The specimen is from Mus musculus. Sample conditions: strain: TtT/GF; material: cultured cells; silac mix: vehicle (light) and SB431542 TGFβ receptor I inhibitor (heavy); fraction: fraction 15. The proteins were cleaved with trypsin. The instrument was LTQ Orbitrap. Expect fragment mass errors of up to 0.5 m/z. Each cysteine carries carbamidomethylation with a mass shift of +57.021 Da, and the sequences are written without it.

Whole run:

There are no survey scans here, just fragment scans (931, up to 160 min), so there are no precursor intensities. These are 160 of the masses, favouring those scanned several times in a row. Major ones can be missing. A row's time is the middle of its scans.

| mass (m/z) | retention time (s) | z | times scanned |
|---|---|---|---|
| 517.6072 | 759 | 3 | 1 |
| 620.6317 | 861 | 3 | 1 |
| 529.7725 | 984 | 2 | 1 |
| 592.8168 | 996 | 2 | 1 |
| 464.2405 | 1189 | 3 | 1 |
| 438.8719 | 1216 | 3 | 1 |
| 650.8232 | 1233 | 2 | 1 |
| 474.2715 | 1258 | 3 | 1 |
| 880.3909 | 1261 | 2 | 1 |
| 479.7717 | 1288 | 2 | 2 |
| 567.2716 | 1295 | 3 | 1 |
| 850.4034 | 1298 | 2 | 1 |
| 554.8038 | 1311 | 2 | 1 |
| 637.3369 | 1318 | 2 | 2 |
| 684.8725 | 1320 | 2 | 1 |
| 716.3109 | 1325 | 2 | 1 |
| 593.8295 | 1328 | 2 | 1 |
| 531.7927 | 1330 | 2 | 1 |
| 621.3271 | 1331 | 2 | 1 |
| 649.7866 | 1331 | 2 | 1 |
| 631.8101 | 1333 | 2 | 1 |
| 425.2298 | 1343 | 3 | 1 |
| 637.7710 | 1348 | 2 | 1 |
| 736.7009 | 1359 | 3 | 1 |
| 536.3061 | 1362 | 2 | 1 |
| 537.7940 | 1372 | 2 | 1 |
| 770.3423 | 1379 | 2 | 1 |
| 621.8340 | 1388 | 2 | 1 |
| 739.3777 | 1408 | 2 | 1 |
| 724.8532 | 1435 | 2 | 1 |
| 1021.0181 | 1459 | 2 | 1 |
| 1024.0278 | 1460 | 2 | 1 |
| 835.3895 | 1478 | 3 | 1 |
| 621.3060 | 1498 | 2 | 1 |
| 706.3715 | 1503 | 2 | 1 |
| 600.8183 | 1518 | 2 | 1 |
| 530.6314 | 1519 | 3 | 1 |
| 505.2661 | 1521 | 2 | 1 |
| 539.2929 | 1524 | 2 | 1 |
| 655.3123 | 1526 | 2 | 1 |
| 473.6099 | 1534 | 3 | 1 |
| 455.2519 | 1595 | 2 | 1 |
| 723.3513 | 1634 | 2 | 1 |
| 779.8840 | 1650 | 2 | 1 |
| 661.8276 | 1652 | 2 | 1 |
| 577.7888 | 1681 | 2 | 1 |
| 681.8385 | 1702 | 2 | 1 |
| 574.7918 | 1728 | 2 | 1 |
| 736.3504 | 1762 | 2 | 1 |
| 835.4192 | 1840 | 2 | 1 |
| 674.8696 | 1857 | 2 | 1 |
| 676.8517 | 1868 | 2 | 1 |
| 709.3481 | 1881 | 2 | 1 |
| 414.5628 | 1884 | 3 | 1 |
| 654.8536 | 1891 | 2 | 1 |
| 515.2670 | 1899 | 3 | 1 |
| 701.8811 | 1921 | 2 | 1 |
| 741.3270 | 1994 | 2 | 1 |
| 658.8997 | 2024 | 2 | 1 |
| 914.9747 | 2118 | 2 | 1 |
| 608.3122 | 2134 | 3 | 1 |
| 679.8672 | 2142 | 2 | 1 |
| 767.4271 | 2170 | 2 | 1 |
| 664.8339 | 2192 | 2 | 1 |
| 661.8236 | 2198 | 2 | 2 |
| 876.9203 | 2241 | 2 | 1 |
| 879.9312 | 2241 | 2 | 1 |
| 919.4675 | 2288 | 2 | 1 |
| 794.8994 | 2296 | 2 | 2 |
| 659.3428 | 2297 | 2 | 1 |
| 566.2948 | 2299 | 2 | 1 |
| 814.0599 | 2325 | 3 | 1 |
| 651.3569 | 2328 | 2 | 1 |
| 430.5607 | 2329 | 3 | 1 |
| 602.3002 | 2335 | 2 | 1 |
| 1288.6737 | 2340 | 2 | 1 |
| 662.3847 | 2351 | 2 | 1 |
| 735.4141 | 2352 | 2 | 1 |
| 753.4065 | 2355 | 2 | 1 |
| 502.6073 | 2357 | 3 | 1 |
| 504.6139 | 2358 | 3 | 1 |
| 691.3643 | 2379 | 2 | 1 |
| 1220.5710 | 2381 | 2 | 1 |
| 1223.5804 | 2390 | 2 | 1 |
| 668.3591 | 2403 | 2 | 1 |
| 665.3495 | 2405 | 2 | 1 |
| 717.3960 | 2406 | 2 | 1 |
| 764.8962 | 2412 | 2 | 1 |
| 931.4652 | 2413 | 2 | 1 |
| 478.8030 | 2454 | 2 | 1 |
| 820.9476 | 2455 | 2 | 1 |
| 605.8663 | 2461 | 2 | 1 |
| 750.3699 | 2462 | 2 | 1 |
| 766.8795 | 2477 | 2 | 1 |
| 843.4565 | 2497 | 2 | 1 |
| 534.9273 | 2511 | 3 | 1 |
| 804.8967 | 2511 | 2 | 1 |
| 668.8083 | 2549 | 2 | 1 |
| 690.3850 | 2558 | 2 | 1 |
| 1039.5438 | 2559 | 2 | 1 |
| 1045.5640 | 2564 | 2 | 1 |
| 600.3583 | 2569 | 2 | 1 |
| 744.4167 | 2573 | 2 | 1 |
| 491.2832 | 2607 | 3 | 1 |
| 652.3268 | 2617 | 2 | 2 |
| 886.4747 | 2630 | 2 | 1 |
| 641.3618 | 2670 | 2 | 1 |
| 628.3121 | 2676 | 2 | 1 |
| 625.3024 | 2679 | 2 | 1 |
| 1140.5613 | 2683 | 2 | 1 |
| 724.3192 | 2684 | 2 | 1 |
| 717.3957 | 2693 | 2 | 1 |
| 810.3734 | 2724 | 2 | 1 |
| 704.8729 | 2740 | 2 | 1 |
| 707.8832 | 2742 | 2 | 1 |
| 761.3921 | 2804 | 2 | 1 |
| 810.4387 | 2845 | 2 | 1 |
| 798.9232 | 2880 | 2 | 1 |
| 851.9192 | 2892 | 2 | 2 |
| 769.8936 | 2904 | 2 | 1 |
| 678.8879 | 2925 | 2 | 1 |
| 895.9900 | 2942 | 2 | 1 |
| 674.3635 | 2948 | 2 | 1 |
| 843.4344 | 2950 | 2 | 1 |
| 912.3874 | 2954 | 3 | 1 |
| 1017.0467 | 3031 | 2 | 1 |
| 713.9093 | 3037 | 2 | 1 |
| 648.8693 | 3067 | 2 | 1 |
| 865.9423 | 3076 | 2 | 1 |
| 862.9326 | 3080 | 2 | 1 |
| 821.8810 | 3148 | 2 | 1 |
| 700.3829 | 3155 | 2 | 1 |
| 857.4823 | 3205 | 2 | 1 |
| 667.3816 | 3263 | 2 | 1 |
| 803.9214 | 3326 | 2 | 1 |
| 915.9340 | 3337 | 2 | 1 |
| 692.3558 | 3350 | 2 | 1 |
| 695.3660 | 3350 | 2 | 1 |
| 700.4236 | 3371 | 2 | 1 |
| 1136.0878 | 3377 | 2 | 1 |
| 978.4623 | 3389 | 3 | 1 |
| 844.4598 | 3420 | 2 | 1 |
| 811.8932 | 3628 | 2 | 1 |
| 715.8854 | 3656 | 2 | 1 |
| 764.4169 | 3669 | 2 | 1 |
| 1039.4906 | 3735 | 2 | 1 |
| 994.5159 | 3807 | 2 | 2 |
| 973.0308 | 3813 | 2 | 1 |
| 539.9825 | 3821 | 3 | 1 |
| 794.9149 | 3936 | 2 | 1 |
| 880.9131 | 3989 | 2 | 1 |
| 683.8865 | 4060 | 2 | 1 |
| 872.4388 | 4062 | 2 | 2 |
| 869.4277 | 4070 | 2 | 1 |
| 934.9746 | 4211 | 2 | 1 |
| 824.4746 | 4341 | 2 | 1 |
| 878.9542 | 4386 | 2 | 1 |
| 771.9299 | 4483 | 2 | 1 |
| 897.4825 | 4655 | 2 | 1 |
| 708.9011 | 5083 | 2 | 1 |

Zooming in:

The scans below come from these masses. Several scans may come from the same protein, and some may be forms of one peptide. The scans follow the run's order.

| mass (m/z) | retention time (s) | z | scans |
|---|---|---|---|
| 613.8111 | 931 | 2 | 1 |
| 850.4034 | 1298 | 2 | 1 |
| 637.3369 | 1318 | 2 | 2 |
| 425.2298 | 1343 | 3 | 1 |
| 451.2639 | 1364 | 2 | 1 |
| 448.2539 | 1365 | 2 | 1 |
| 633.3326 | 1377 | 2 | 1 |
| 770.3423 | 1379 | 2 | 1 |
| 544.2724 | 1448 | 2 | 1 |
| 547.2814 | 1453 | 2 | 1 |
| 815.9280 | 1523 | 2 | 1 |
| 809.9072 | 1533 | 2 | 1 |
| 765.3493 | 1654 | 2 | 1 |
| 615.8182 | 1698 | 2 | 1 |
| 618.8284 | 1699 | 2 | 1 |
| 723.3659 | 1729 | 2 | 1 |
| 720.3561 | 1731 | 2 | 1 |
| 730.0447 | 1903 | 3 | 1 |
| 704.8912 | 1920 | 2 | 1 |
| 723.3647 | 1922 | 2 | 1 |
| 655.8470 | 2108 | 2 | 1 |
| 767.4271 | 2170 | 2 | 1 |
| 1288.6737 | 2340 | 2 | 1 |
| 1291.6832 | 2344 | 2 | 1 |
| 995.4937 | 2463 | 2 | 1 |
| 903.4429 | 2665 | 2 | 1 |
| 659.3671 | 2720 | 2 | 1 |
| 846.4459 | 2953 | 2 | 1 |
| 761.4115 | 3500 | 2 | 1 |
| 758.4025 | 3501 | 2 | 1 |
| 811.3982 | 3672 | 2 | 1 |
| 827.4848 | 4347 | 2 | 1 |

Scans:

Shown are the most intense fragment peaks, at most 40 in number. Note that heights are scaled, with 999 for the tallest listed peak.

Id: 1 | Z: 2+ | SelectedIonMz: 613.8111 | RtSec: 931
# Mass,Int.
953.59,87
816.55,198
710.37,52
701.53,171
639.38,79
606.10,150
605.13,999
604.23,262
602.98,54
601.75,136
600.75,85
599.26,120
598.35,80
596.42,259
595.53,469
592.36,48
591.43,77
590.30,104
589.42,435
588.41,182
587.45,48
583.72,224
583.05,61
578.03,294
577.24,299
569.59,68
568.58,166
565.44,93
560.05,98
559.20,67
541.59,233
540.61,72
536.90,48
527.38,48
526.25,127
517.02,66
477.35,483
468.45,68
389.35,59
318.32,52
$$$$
Explained peaks: 318.32 y2 | 389.35 y3 | 588.41 y5 | 701.53 y6 | 816.55 y7 | 953.59 y8 | 477.35 y8++ | 526.25 b4 | 639.38 b5 | 710.37 b6 | 468.45 y8-H2O++ | 605.13 prec-H2O++ | 527.38 b4 isotope
Peptide matches:
* CLHDIAQAHR(+6) (99%)
Source protein: Proline-rich AKT1 substrate 1 (Akt1s1, Q9D1F4)

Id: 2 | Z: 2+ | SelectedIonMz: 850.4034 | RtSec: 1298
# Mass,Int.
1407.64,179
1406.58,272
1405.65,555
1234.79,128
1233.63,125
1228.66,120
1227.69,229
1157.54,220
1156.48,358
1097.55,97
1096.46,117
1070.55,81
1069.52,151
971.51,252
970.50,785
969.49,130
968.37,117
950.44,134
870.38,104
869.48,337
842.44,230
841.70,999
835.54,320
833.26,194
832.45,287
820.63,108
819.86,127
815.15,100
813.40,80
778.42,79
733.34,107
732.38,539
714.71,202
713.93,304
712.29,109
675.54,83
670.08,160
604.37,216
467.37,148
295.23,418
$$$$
Explained peaks: 295.23 y3 | 467.37 y5 | 604.37 y6 | 675.54 y7 | 732.38 y8 | 869.48 y9 | 970.50 y10 | 1069.52 y11 | 1156.48 y12 | 1227.69 y13 | 713.93 y15++ | 968.37 b9 | 1096.46 b11 | 1233.63 b12 | 1405.65 b14 | 712.29 b7-H2O | 813.40 b8-H2O | 950.44 b9-H2O | 841.70 prec-H2O++ | 733.34 y8 isotope | 870.38 y9 isotope | 971.51 y10 isotope | 1070.55 y11 isotope | 1097.55 b11 isotope | 1157.54 y12 isotope | 1228.66 y13 isotope | 1406.58 b14 isotope
Peptide matches:
* SWAQASVTHGAHGDGGR(+6) (99%)
Source protein: Protein PRRC2A (Prrc2a, Q7TSC1)

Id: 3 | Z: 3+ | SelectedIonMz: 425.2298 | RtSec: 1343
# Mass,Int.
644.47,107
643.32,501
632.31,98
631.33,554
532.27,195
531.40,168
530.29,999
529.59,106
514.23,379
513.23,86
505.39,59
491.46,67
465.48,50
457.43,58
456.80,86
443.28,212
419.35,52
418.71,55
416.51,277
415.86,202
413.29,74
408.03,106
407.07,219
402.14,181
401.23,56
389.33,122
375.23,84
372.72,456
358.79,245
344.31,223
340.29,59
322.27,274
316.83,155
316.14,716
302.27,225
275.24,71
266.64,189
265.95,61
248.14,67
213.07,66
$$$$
Explained peaks: 344.31 y2 | 443.28 y3 | 530.29 y4 | 643.32 y5 | 322.27 y5++ | 275.24 b2 | 532.27 b4 | 266.64 b4++ | 631.33 b5 | 316.14 b5++ | 372.72 b6++ | 416.51 b7++ | 491.46 y8-H2O++ | 514.23 b4-H2O | 456.80 b8-H2O++ | 375.23 a3 | 531.40 y4 isotope | 632.31 b5 isotope | 644.47 y5 isotope
Peptide matches:
* HHQEVISVYR(+6) (99%)
Source protein: Ankycorbin (Rai14, Q9EP71)

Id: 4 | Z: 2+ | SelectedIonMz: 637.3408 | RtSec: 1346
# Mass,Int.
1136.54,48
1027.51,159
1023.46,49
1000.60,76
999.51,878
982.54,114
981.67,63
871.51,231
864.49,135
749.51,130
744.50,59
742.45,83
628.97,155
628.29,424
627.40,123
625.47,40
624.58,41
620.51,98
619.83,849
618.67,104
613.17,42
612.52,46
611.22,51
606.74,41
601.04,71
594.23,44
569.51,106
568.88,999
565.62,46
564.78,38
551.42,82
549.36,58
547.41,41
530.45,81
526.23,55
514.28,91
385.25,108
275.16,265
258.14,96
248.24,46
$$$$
Explained peaks: 530.45 y4 | 742.45 y6 | 871.51 y7 | 999.51 y8 | 1136.54 y9 | 568.88 y9++ | 275.16 b2 | 744.50 b6 | 547.41 b9++ | 981.67 y8-H2O | 982.54 y8-NH3 | 258.14 b2-NH3 | 385.25 b3-H2O | 514.28 b4-H2O | 613.17 b5-H2O | 628.29 prec-H2O++ | 1000.60 y8 isotope
Peptide matches:
* HHQEVISVYR(+6) (99%)
Source protein: Ankycorbin (Rai14, Q9EP71)

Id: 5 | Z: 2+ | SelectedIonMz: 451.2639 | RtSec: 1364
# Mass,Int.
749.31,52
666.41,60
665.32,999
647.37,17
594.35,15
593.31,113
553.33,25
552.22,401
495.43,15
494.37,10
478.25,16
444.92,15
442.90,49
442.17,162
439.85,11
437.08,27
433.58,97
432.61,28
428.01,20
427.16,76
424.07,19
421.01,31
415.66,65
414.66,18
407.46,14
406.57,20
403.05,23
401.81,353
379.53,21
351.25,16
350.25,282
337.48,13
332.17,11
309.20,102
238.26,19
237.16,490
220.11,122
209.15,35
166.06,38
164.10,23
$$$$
Explained peaks: 309.20 y3 | 552.22 y6 | 665.32 y7 | 401.81 y8++ | 237.16 b2 | 350.25 b3 | 593.31 b6 | 749.31 b8 | 220.11 b2-NH3 | 209.15 a2 | 442.17 prec-H2O++ | 351.25 b3 isotope | 553.33 y6 isotope | 594.35 b6 isotope | 666.41 y7 isotope
Peptide matches:
* VHIGADGVK(+6) (99%)
Source protein: AHNAK nucleoprotein (Ahnak, E9Q616)

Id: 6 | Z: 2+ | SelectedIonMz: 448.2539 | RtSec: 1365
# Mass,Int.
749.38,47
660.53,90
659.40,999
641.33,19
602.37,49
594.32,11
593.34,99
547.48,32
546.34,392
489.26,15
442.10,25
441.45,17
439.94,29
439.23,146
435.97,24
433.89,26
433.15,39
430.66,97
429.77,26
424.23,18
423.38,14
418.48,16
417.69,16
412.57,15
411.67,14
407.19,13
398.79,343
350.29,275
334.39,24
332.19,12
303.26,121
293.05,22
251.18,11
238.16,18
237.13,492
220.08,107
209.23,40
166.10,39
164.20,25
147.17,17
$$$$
Against scan 5, this peptide measures about 6.02 Da lighter. Shared peaks include scan 5's b2, b3, b6 and b8. Shifted by that mass, divided by the ion's charge: that scan's y3 to 303.26, y6 to 546.34, y7 to 659.40, y8++ to 398.79.
Explained peaks: 147.17 y1 | 303.26 y3 | 546.34 y6 | 659.40 y7 | 398.79 y8++ | 237.13 b2 | 350.29 b3 | 593.34 b6 | 749.38 b8 | 209.23 a2 | 439.23 prec-H2O++ | 547.48 y6 isotope | 594.32 b6 isotope | 660.53 y7 isotope
Peptide matches:
* VHIGADGVK (99%)
Source protein: AHNAK nucleoprotein (Ahnak, E9Q616)

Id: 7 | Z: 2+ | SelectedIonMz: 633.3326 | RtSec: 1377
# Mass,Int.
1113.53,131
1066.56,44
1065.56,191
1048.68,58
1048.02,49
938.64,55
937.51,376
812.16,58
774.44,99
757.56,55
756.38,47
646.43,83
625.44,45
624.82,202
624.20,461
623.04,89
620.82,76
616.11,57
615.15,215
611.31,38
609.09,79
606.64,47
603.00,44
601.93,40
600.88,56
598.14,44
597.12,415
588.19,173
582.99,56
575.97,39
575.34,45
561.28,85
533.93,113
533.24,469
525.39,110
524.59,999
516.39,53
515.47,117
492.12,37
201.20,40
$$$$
Explained peaks: 646.43 y5 | 774.44 y6 | 937.51 y7 | 1065.56 y8 | 533.24 y8++ | 582.99 y9++ | 201.20 b2 | 492.12 b4 | 1113.53 b9 | 756.38 y6-H2O | 1048.68 y8-NH3 | 624.20 prec-H2O++ | 938.64 y7 isotope | 1066.56 y8 isotope
Peptide matches:
* TVQYQNELHK(+6) (99%)
Source protein: Ras-related protein Rab-22A (Rab22a, P35285)

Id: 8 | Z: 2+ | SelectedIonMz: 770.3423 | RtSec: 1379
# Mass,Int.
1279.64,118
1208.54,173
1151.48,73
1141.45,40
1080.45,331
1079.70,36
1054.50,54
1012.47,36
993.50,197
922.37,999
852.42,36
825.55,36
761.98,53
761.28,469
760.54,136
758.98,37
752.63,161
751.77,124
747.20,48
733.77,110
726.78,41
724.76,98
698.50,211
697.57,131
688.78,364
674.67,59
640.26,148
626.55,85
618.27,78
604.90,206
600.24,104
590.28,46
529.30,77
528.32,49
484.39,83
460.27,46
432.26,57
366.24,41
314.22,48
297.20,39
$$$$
Explained peaks: 528.32 y4 | 922.37 y7 | 993.50 y8 | 1080.45 y9 | 1151.48 y10 | 1208.54 y11 | 604.90 y11++ | 1279.64 y12 | 640.26 y12++ | 688.78 y13++ | 460.27 b5 | 618.27 b7 | 852.42 b9 | 1012.47 b10 | 1141.45 b11 | 314.22 b3-H2O | 529.30 b6-H2O | 600.24 b7-H2O | 432.26 a5 | 590.28 a7 | 761.28 prec-H2O++
Peptide matches:
* YPAGASAPHCEMSR(+6) (99%)
Source protein: Tapasin (Tapbp, Q9R233)

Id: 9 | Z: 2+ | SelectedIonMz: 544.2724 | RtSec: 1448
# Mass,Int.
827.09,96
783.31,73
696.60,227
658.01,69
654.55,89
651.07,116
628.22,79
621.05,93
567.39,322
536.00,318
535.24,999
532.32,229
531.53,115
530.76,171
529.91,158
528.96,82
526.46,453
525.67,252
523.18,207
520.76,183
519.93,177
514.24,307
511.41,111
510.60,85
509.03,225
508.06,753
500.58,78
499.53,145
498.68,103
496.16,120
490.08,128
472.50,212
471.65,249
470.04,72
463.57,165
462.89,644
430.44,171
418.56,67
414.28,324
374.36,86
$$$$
Explained peaks: 430.44 y4 | 567.39 y5 | 696.60 y6 | 414.28 y7++ | 462.89 y8++ | 374.36 b3-H2O | 535.24 prec-H2O++
Peptide matches:
* YPMEHGVVR (95%)
Source protein: Beta-centractin (Actr1b, Q8R5C5)

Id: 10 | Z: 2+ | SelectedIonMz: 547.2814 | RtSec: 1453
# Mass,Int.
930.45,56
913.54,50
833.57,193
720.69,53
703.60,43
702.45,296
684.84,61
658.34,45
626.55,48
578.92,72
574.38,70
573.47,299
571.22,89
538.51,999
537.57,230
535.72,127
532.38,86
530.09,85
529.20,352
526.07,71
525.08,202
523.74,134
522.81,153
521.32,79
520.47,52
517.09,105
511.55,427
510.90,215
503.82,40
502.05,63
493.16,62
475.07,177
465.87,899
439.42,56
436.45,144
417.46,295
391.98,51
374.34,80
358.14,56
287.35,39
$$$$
Compared with scan 9, this peptide measures about 6.02 Da heavier. Shifted by that mass, divided by the ion's charge: scan 9's y4 to 436.45, y5 to 573.47, y6 to 702.45, y7++ to 417.46, y8++ to 465.87.
Explained peaks: 436.45 y4 | 573.47 y5 | 287.35 y5++ | 702.45 y6 | 833.57 y7 | 417.46 y7++ | 930.45 y8 | 465.87 y8++ | 521.32 b4 | 658.34 b5 | 374.34 b3-H2O | 538.51 prec-H2O++ | 574.38 y5 isotope | 703.60 y6 isotope
Peptide matches:
* YPMEHGVVR(+6) (99%)
Source protein: Beta-centractin (Actr1b, Q8R5C5)

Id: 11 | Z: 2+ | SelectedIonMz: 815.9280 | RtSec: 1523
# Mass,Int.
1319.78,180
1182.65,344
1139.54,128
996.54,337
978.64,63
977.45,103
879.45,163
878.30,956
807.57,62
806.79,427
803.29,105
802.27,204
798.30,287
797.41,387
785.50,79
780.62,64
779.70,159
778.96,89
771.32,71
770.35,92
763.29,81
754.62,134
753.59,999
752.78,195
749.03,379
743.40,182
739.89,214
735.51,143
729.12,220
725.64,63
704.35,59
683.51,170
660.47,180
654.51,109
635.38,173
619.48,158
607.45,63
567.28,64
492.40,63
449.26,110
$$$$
Explained peaks: 492.40 y4 | 654.51 y5 | 753.59 y6 | 996.54 y9 | 1182.65 y10 | 1319.78 y11 | 660.47 y11++ | 729.12 y12++ | 449.26 b4 | 635.38 b5 | 763.29 b7 | 878.30 b8 | 977.45 b9 | 1139.54 b10 | 683.51 b12++ | 739.89 b13++ | 735.51 y6-H2O | 607.45 a5 | 806.79 prec-H2O++ | 754.62 y6 isotope | 879.45 b8 isotope
Peptide matches:
* SSHHWGADVR(+6)PELK(+6) (99%)
Source protein: Stearoyl-CoA desaturase 2 (Scd2, P13011)

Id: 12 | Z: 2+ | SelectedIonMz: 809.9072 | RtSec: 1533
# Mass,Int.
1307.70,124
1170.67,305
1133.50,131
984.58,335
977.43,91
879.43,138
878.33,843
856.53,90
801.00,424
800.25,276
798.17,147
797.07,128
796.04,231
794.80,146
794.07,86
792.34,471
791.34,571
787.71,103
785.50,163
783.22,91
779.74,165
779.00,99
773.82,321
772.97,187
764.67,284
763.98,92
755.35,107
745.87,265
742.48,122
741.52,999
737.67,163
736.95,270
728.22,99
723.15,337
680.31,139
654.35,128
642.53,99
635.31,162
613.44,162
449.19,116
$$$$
Compared with scan 11, the neutral mass is about 12.04 Da lighter. The peaks in common include scan 11's b4, b5, b8 and b9. Moved by the same mass: scan 11's y5 to 642.53, y6 to 741.52, y9 to 984.58, y10 to 1170.67, y11 to 1307.70.
Explained peaks: 642.53 y5 | 741.52 y6 | 856.53 y7 | 984.58 y9 | 1170.67 y10 | 1307.70 y11 | 654.35 y11++ | 723.15 y12++ | 449.19 b4 | 635.31 b5 | 878.33 b8 | 977.43 b9 | 1133.50 b10 | 680.31 b12++ | 736.95 b13++ | 801.00 prec-H2O++ | 742.48 y6 isotope | 879.43 b8 isotope
Peptide matches:
* SSHHWGADVRPELK (99%)
Source protein: Stearoyl-CoA desaturase 2 (Scd2, P13011)

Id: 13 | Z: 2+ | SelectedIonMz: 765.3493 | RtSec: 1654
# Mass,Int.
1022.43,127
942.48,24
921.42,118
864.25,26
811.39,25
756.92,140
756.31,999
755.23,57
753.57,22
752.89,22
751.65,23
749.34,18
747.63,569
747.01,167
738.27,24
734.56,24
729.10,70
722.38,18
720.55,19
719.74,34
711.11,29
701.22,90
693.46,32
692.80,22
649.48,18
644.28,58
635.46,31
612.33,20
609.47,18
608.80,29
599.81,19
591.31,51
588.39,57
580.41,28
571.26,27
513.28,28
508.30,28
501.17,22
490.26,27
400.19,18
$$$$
Explained peaks: 501.17 y3 | 588.39 y4 | 701.22 y5 | 864.25 y6 | 921.42 y7 | 1022.43 y8 | 580.41 y9++ | 608.80 y10++ | 644.28 y11++ | 508.30 b5 | 942.48 b9 | 490.26 b5-H2O | 591.31 b6-H2O | 811.39 b8-H2O | 756.31 prec-H2O++
Peptide matches:
* ELAGHTGYLSCCR(+6) (99%)
Source protein: Guanine nucleotide-binding protein G(I)/G(S)/G(T) subunit beta-1 (Gnb1, P62874)

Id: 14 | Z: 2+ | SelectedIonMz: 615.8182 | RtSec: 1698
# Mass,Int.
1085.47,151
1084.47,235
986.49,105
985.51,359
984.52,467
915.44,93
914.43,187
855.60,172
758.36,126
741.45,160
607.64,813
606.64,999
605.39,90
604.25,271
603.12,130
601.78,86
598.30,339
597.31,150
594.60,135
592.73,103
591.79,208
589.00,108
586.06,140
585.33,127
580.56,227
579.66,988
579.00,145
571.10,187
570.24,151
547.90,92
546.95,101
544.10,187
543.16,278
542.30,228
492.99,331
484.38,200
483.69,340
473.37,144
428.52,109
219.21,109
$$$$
Explained peaks: 473.37 y5 | 604.25 y6 | 741.45 y7 | 855.60 y8 | 428.52 y8++ | 984.52 y9 | 492.99 y9++ | 542.30 y10++ | 758.36 b6 | 914.43 b8 | 1084.47 b10 | 219.21 a2 | 606.64 prec-H2O++ | 605.39 y6 isotope | 915.44 b8 isotope | 1085.47 b10 isotope
Peptide matches:
* FVENHMGVAVK (99%)
Source protein: Adenylosuccinate synthetase isozyme 1 (Adss1, P28650)

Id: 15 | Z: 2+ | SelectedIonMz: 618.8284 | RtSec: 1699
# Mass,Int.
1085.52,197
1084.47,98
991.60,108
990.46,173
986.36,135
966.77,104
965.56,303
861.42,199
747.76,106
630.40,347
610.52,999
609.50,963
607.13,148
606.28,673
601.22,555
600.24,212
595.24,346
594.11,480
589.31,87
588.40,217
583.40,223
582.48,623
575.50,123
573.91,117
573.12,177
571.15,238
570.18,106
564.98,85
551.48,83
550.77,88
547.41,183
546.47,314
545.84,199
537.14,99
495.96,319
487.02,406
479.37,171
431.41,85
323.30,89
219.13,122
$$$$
Relative to scan 14, this peptide measures about 6.02 Da heavier. Shared peaks include that scan's b10. Shifted by that mass, divided by the ion's charge: scan 14's y5 to 479.37, y8 to 861.42, y8++ to 431.41, y9 to 990.46, y9++ to 495.96.
Explained peaks: 323.30 y3 | 479.37 y5 | 861.42 y8 | 431.41 y8++ | 990.46 y9 | 495.96 y9++ | 1084.47 b10 | 219.13 a2 | 609.50 prec-H2O++ | 991.60 y9 isotope
Peptide matches:
* FVENHMGVAVK(+6) (99%)
Source protein: Adenylosuccinate synthetase isozyme 1 (Adss1, P28650)

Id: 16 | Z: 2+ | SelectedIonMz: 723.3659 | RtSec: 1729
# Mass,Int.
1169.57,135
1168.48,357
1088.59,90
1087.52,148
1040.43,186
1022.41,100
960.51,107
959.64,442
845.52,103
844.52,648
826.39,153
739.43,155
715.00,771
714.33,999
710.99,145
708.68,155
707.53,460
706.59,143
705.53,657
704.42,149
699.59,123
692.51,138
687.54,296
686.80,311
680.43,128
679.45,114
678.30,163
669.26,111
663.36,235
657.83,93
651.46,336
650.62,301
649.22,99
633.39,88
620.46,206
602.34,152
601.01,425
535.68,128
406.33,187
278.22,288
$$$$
Explained peaks: 278.22 y2 | 406.33 y3 | 620.46 y5 | 707.53 y6 | 844.52 y7 | 959.64 y8 | 1087.52 y9 | 601.01 y10++ | 657.83 y11++ | 602.34 b5 | 739.43 b6 | 826.39 b7 | 1040.43 b9 | 1168.48 b10 | 633.39 b11++ | 714.33 prec-H2O++ | 708.68 y6 isotope | 845.52 y7 isotope | 960.51 y8 isotope | 1088.59 y9 isotope | 1169.57 b10 isotope
Peptide matches:
* MNLQDHSTLQPR(+6) (99%)
Source protein: Pleckstrin homology-like domain family B member 2 (Phldb2, Q8K1N2)

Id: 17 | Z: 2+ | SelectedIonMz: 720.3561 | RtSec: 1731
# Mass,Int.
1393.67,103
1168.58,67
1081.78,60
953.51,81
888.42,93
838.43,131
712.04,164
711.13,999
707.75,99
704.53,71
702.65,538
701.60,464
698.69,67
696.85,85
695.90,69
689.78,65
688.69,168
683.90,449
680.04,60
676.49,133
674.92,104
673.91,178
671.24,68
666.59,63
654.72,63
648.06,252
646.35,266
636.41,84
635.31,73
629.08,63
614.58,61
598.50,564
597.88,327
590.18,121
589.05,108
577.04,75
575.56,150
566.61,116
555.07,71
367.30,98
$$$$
Compared with scan 16, the neutral mass is about 6.02 Da lighter. The peaks in common include that scan's b10. Shifted by that mass: scan 16's y5 to 614.58, y6 to 701.60, y7 to 838.43, y8 to 953.51, y9 to 1081.78.
Explained peaks: 614.58 y5 | 701.60 y6 | 838.43 y7 | 953.51 y8 | 1081.78 y9 | 597.88 y10++ | 654.72 y11++ | 1168.58 b10 | 589.05 y10-H2O++ | 711.13 prec-H2O++
Peptide matches:
* MNLQDHSTLQPR (99%)
Source protein: Pleckstrin homology-like domain family B member 2 (Phldb2, Q8K1N2)

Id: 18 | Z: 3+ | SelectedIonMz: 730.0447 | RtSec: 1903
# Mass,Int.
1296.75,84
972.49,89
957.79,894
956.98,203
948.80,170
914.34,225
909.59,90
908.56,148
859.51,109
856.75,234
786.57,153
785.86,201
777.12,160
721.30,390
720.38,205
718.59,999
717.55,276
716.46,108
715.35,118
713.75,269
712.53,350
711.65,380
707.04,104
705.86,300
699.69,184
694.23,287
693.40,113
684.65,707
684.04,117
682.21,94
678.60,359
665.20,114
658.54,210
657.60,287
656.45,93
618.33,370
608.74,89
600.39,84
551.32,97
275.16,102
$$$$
Explained peaks: 618.33 y6 | 859.51 y8 | 972.49 y9 | 856.75 y17++ | 914.34 y18++ | 957.79 y19++ | 684.65 y20+++ | 275.16 b2 | 720.38 b7 | 608.74 b12++ | 665.20 b13++ | 785.86 b15++ | 656.45 b13-H2O++ | 777.12 b15-H2O++
Peptide matches:
* HHSDGSVSQSGHLQLPPVTAK(+6) (90%)
Source protein: Tapasin (Tapbp, Q9R233)

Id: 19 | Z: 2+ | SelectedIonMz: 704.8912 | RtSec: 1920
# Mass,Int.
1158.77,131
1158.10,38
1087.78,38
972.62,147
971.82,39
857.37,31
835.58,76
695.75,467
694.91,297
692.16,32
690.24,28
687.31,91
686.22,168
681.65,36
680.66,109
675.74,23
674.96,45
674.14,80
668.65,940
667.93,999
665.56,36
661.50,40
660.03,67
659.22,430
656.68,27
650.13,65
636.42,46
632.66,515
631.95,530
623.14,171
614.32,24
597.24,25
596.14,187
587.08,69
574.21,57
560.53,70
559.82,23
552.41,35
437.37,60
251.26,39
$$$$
Explained peaks: 552.41 y5 | 665.56 y6 | 835.58 y8 | 972.62 y9 | 1087.78 y10 | 1158.77 y11 | 636.42 y12++ | 251.26 b2 | 437.37 b4 | 574.21 b5 | 857.37 b8 | 695.75 prec-H2O++
Peptide matches:
* HLADHGLLSGVQR(+6) (90%)
Source protein: Small ribosomal subunit protein uS14m (Mrps14, Q9CR88)

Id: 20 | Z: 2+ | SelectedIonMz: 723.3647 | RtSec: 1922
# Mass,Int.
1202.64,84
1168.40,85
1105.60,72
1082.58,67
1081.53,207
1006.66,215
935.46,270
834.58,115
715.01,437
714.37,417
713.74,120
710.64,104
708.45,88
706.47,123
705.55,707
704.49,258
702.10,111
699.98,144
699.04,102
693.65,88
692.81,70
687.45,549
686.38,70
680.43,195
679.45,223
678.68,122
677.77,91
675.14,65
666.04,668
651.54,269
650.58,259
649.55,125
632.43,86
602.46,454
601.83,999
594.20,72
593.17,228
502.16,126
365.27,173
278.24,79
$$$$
Explained peaks: 278.24 y2 | 365.27 y3 | 502.16 y4 | 649.55 y5 | 834.58 y7 | 935.46 y8 | 1006.66 y9 | 1105.60 y10 | 1202.64 y11 | 601.83 y11++ | 666.04 y13++ | 1081.53 b11 | 1168.40 b12 | 632.43 y5-NH3 | 708.45 b8-H2O | 714.37 prec-H2O++ | 1082.58 b11 isotope
Peptide matches:
* DGAPVATNAFHSPR(+6) (99%)
Source protein: GPI-anchor transamidase component PIGS (Pigs, Q6PD26)

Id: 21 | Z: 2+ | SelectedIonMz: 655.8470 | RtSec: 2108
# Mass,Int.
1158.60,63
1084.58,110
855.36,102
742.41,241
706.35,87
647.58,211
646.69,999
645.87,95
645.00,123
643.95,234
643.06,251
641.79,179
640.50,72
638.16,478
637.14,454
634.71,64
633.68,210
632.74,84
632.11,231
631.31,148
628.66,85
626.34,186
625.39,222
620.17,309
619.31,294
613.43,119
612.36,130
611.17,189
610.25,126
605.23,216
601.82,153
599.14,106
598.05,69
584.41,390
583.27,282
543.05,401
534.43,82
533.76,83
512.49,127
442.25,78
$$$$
Explained peaks: 442.25 y3 | 605.23 y4 | 742.41 y5 | 855.36 y6 | 1084.58 y8 | 543.05 y8++ | 706.35 b6 | 1158.60 b9 | 646.69 prec-H2O++
Peptide matches:
* LLTQLHYCEK(+6) (99%)
Source protein: Histidine--tRNA ligase, mitochondrial (Hars2, Q99KK9)

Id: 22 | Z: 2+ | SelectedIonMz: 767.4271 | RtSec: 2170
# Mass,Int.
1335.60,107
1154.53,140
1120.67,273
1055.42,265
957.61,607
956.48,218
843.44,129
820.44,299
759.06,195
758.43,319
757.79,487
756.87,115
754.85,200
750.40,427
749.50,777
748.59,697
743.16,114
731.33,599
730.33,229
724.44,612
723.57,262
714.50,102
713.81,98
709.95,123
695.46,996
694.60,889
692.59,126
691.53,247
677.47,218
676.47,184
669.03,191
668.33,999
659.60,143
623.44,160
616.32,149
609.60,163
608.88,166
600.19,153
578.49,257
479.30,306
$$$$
Explained peaks: 479.30 y4 | 578.49 y5 | 691.53 y6 | 820.44 y7 | 957.61 y8 | 1120.67 y9 | 668.33 y11++ | 714.50 b6 | 843.44 b7 | 956.48 b8 | 1154.53 b10 | 677.47 b12++ | 1335.60 y11 or b12-H2O | 758.43 prec-H2O++ | 692.59 y6 isotope
Peptide matches:
* VVSQYHELVVQAR(+6) (99%)
Source protein: MICOS complex subunit Mic60 (Immt, Q8CAQ8)

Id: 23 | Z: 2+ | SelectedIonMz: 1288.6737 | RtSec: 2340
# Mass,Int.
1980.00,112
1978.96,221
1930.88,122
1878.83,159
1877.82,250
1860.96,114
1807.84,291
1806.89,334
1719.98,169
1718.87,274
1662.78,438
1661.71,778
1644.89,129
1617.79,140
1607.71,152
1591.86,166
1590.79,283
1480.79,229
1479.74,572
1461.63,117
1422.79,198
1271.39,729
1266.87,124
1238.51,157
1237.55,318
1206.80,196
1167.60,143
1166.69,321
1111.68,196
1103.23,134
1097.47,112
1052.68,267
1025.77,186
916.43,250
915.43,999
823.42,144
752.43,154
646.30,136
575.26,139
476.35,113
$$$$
Explained peaks: 476.35 y4 | 575.26 y5 | 646.30 y6 | 915.43 y9 | 1052.68 y10 | 1166.69 y11 | 1237.55 y12 | 1422.79 y14 | 1479.74 y15 | 1607.71 y16 | 1806.89 y18 | 1877.82 y19 | 1978.96 y20 | 1025.77 y21++ | 1111.68 y23++ | 1097.47 b11 | 1661.71 b17 | 1930.88 b20 | 1461.63 y15-H2O | 1590.79 y16-NH3 | 1718.87 y17-NH3 | 1860.96 y19-NH3 | 752.43 b8-H2O | 823.42 b9-H2O | 1644.89 b17-NH3 | 916.43 y9 isotope | 1167.60 y11 isotope | 1238.51 y12 isotope | 1480.79 y15 isotope | 1591.86 y16-NH3 isotope | 1662.78 b17 isotope | 1719.98 y17-NH3 isotope | 1807.84 y18 isotope | 1878.83 y19 isotope | 1980.00 y20 isotope
Peptide matches:
* LLQTAATAAQQGGQANHPTAAVVTEK (99%)
Source protein: Signal transducer and activator of transcription 3 (Stat3, P42227)

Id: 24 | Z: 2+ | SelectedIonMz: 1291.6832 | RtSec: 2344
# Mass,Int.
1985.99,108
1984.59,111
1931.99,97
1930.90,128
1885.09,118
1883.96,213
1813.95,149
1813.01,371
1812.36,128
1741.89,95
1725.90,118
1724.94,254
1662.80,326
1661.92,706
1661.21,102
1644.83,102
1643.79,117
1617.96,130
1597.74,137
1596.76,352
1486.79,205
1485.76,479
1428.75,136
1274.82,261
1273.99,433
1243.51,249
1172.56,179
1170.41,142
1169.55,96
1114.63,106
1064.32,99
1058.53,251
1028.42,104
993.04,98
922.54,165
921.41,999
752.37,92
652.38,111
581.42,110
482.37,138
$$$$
Against scan 23, this peptide measures about 6.02 Da heavier. Recurring here: scan 23's b17 and b20. Moved by the same mass: that scan's y4 to 482.37, y5 to 581.42, y6 to 652.38, y9 to 921.41, y10 to 1058.53.
Explained peaks: 482.37 y4 | 581.42 y5 | 652.38 y6 | 921.41 y9 | 1058.53 y10 | 1172.56 y11 | 1243.51 y12 | 1428.75 y14 | 1485.76 y15 | 1741.89 y17 | 1813.01 y18 | 1883.96 y19 | 993.04 y20++ | 1028.42 y21++ | 1064.32 y22++ | 1114.63 y23++ | 1661.92 b17 | 1930.90 b20 | 1596.76 y16-NH3 | 1724.94 y17-NH3 | 1169.55 y24-H2O++ | 752.37 b8-H2O | 1643.79 b17-H2O | 922.54 y9 isotope | 1486.79 y15 isotope | 1597.74 y16-NH3 isotope | 1662.80 b17 isotope | 1725.90 y17-NH3 isotope | 1813.95 y18 isotope | 1885.09 y19 isotope | 1931.99 b20 isotope
Peptide matches:
* LLQTAATAAQQGGQANHPTAAVVTEK(+6) (99%)
Source protein: Signal transducer and activator of transcription 3 (Stat3, P42227)

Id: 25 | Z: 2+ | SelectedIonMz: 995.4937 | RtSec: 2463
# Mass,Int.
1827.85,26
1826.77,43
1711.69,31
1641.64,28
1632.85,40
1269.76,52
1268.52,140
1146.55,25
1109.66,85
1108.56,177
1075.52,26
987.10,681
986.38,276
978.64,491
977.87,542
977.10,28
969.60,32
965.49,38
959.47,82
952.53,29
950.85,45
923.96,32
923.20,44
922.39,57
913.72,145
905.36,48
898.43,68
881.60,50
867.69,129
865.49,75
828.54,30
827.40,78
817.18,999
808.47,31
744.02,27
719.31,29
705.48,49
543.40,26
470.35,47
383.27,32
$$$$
Explained peaks: 470.35 y4 | 827.40 y8 | 898.43 y9 | 1108.56 y11 | 1268.52 y12 | 1632.85 y16 | 817.18 y16++ | 867.69 y17++ | 705.48 b7-NH3 | 865.49 b8-NH3 | 1075.52 b10-NH3 | 1146.55 b11-NH3 | 1711.69 b17-NH3 | 1826.77 b18-NH3 | 913.72 b18-H2O++ | 986.38 prec-H2O++ | 828.54 y8 isotope | 1109.66 y11 isotope | 1827.85 b18-NH3 isotope
Peptide matches:
* QQTPPGLCPLAGNSVHADK (90%)
Source protein: Oligoribonuclease, mitochondrial (Rexo2, Q9D8S4)

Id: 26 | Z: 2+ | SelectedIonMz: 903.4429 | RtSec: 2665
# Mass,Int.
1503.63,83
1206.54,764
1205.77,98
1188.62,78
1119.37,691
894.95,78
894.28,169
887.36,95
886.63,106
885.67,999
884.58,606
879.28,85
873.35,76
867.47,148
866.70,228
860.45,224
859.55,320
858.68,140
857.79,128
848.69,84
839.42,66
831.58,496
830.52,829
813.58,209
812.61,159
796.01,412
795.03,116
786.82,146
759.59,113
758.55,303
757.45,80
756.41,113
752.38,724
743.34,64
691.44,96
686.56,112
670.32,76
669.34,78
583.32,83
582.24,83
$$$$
Explained peaks: 691.44 y6 | 1119.37 y10 | 1206.54 y11 | 1503.63 y14 | 752.38 y14++ | 796.01 y15++ | 1188.62 y11-H2O | 743.34 y14-H2O++ | 582.24 b6-H2O | 583.32 b6-NH3 | 669.34 b7-H2O | 756.41 a8 | 894.28 prec-H2O++
Peptide matches:
* TNSPSISPSMLSNAEHK(+6) (90%)
Source protein: Ataxin-2 (Atxn2, O70305)

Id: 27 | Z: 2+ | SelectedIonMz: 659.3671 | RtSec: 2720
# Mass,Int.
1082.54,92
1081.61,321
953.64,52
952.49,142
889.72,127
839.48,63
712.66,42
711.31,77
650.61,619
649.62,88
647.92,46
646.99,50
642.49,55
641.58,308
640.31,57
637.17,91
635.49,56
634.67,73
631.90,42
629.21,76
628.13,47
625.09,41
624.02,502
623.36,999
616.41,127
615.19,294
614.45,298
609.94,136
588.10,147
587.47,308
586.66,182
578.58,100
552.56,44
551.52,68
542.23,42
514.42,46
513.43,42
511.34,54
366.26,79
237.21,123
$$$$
Explained peaks: 511.34 y5 | 624.02 y6 | 711.31 y7 | 839.48 y8 | 952.49 y9 | 1081.61 y10 | 609.94 y11++ | 237.21 b2 | 366.26 b3 | 650.61 prec-H2O++ | 625.09 y6 isotope | 953.64 y9 isotope | 1082.54 y10 isotope
Peptide matches:
* VHELQSLGFGPK(+6) (99%)
Source protein: E3 ubiquitin-protein ligase RNF31 (Rnf31, Q924T7)

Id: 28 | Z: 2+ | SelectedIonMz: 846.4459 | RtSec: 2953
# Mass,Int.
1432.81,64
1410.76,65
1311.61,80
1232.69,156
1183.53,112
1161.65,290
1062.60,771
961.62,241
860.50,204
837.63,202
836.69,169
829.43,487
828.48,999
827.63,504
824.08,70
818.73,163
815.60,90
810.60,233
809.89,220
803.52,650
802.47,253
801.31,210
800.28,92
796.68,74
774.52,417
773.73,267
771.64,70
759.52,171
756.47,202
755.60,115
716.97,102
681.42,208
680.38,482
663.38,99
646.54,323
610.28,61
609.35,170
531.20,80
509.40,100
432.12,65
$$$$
Explained peaks: 509.40 y4 | 646.54 y5 | 759.52 y6 | 860.50 y7 | 961.62 y8 | 1062.60 y9 | 1161.65 y10 | 1232.69 y11 | 1432.81 y13 | 716.97 y13++ | 531.20 b5 | 1183.53 b11 | 1311.61 b12 | 1410.76 b13 | 756.47 b14++ | 432.12 a4 | 837.63 prec-H2O++
Peptide matches:
* VCAEAVTTTLHQVTR(+6) (99%)
Source protein: Anaphase-promoting complex subunit 2 (Anapc2, Q8BZQ7)

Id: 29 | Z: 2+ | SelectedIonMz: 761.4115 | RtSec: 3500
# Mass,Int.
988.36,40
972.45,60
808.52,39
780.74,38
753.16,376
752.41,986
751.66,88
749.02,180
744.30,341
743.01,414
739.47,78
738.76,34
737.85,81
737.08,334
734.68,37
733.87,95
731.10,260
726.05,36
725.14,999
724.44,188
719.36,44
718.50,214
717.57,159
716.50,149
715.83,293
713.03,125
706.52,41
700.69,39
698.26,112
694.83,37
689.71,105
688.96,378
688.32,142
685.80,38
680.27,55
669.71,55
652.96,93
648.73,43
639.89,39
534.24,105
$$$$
Explained peaks: none made
Peptide matches: unidentified

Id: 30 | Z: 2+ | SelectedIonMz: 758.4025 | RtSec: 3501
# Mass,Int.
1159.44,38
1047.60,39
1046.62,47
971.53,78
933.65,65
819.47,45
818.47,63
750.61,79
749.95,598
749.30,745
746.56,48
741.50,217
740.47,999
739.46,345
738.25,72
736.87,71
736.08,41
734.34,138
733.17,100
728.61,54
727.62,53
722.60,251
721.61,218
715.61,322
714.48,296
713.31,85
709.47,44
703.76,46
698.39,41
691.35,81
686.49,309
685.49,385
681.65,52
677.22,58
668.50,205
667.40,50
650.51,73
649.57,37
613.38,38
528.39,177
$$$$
Explained peaks: 528.39 y4 | 691.35 y5 | 933.65 y7 | 1046.62 y8 | 971.53 b8-NH3 | 685.49 b11++ or y11-H2O++ | 749.30 prec-H2O++ | 1047.60 y8 isotope
Peptide matches:
* QVEILNQYPHFK (99%)
Source protein: Epoxide hydrolase 1 (Ephx1, Q9D379)

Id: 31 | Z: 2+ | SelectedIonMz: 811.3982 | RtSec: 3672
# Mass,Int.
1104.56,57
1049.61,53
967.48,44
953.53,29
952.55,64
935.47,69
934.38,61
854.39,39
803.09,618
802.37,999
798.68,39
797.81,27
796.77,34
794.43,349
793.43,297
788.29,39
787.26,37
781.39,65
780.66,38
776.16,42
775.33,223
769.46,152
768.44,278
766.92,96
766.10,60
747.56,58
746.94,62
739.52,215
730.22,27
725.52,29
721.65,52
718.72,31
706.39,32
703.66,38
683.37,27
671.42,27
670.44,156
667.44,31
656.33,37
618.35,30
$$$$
Explained peaks: 670.44 y5 | 746.94 y12++ | 952.55 b8 | 802.37 prec-H2O++ | 671.42 y5 isotope | 953.53 b8 isotope
Peptide matches:
* EGSIWNHQPCFLK(+6) (99%)
Source protein: Vesicular integral-membrane protein VIP36 (Lman2, Q9DBH5)

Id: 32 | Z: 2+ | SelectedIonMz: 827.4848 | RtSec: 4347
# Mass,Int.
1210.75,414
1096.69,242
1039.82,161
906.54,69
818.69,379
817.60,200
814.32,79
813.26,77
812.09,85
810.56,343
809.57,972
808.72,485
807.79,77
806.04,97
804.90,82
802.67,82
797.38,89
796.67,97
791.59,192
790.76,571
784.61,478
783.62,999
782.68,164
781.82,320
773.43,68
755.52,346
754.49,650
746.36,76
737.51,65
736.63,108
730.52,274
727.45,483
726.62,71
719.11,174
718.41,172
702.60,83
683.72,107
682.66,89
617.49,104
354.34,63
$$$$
Explained peaks: 617.49 y5 | 730.52 y6 | 1039.82 y9 | 1096.69 y10 | 1210.75 y11 | 727.45 y14++ | 906.54 b10-H2O | 818.69 prec-H2O++
Peptide matches:
* TVSGVNGPLVILDHVK(+6) (90%)
Source protein: V-type proton ATPase subunit B, brain isoform (Atp6v1b2, P62814)

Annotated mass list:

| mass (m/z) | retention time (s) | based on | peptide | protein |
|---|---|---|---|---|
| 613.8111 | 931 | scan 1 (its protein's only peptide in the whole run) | CLHDIAQAHR(+6) | Akt1s1 (rests on one peptide) |
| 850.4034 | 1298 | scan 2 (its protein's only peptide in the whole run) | SWAQASVTHGAHGDGGR(+6) | Prrc2a (rests on one peptide) |
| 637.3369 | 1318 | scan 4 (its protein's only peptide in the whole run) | HHQEVISVYR(+6) | Rai14 (rests on one peptide) |
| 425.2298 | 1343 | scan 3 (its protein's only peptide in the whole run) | HHQEVISVYR(+6) | Rai14 (rests on one peptide) |
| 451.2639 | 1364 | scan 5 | VHIGADGVK(+6) | Ahnak |
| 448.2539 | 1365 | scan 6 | VHIGADGVK | Ahnak |
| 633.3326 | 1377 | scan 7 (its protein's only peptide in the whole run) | TVQYQNELHK(+6) | Rab22a (rests on one peptide) |
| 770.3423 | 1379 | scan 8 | YPAGASAPHCEMSR(+6) | Tapbp |
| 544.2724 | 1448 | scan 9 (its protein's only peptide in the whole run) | YPMEHGVVR | Actr1b (rests on one peptide) |
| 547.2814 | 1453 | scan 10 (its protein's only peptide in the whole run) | YPMEHGVVR(+6) | Actr1b (rests on one peptide) |
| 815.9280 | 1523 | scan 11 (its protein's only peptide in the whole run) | SSHHWGADVR(+6)PELK(+6) | Scd2 (rests on one peptide) |
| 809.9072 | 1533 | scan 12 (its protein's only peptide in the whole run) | SSHHWGADVRPELK | Scd2 (rests on one peptide) |
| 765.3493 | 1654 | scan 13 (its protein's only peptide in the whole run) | ELAGHTGYLSCCR(+6) | Gnb1 (rests on one peptide) |
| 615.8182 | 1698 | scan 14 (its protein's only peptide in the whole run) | FVENHMGVAVK | Adss1 (rests on one peptide) |
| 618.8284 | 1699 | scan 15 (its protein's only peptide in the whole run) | FVENHMGVAVK(+6) | Adss1 (rests on one peptide) |
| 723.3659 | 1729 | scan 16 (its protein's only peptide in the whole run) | MNLQDHSTLQPR(+6) | Phldb2 (rests on one peptide) |
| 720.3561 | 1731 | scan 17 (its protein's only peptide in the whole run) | MNLQDHSTLQPR | Phldb2 (rests on one peptide) |
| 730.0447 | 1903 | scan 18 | HHSDGSVSQSGHLQLPPVTAK(+6) | Tapbp |
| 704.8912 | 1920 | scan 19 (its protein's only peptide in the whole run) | HLADHGLLSGVQR(+6) | Mrps14 (rests on one peptide) |
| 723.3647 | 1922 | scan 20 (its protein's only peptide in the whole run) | DGAPVATNAFHSPR(+6) | Pigs (rests on one peptide) |
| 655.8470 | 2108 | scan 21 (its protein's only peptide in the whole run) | LLTQLHYCEK(+6) | Hars2 (rests on one peptide) |
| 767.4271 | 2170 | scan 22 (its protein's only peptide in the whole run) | VVSQYHELVVQAR(+6) | Immt (rests on one peptide) |
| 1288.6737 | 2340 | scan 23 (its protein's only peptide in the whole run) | LLQTAATAAQQGGQANHPTAAVVTEK | Stat3 (rests on one peptide) |
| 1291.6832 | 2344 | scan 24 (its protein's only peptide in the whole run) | LLQTAATAAQQGGQANHPTAAVVTEK(+6) | Stat3 (rests on one peptide) |
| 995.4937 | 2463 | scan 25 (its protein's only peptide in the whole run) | QQTPPGLCPLAGNSVHADK | Rexo2 (rests on one peptide) |
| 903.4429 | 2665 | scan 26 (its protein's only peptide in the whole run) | TNSPSISPSMLSNAEHK(+6) | Atxn2 (rests on one peptide) |
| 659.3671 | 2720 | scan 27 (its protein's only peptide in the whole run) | VHELQSLGFGPK(+6) | Rnf31 (rests on one peptide) |
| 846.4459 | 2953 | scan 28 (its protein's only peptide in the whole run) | VCAEAVTTTLHQVTR(+6) | Anapc2 (rests on one peptide) |
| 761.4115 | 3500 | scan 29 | unknown | - |
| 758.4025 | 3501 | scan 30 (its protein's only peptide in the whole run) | QVEILNQYPHFK | Ephx1 (rests on one peptide) |
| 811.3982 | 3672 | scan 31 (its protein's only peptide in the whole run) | EGSIWNHQPCFLK(+6) | Lman2 (rests on one peptide) |
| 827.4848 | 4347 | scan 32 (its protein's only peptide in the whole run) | TVSGVNGPLVILDHVK(+6) | Atp6v1b2 (rests on one peptide) |

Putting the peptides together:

- Scans 8 and 18: 2 peptides of Tapasin (Tapbp, Q9R233). These scans cover residues 85-98 and 357-377 of its 465 residues.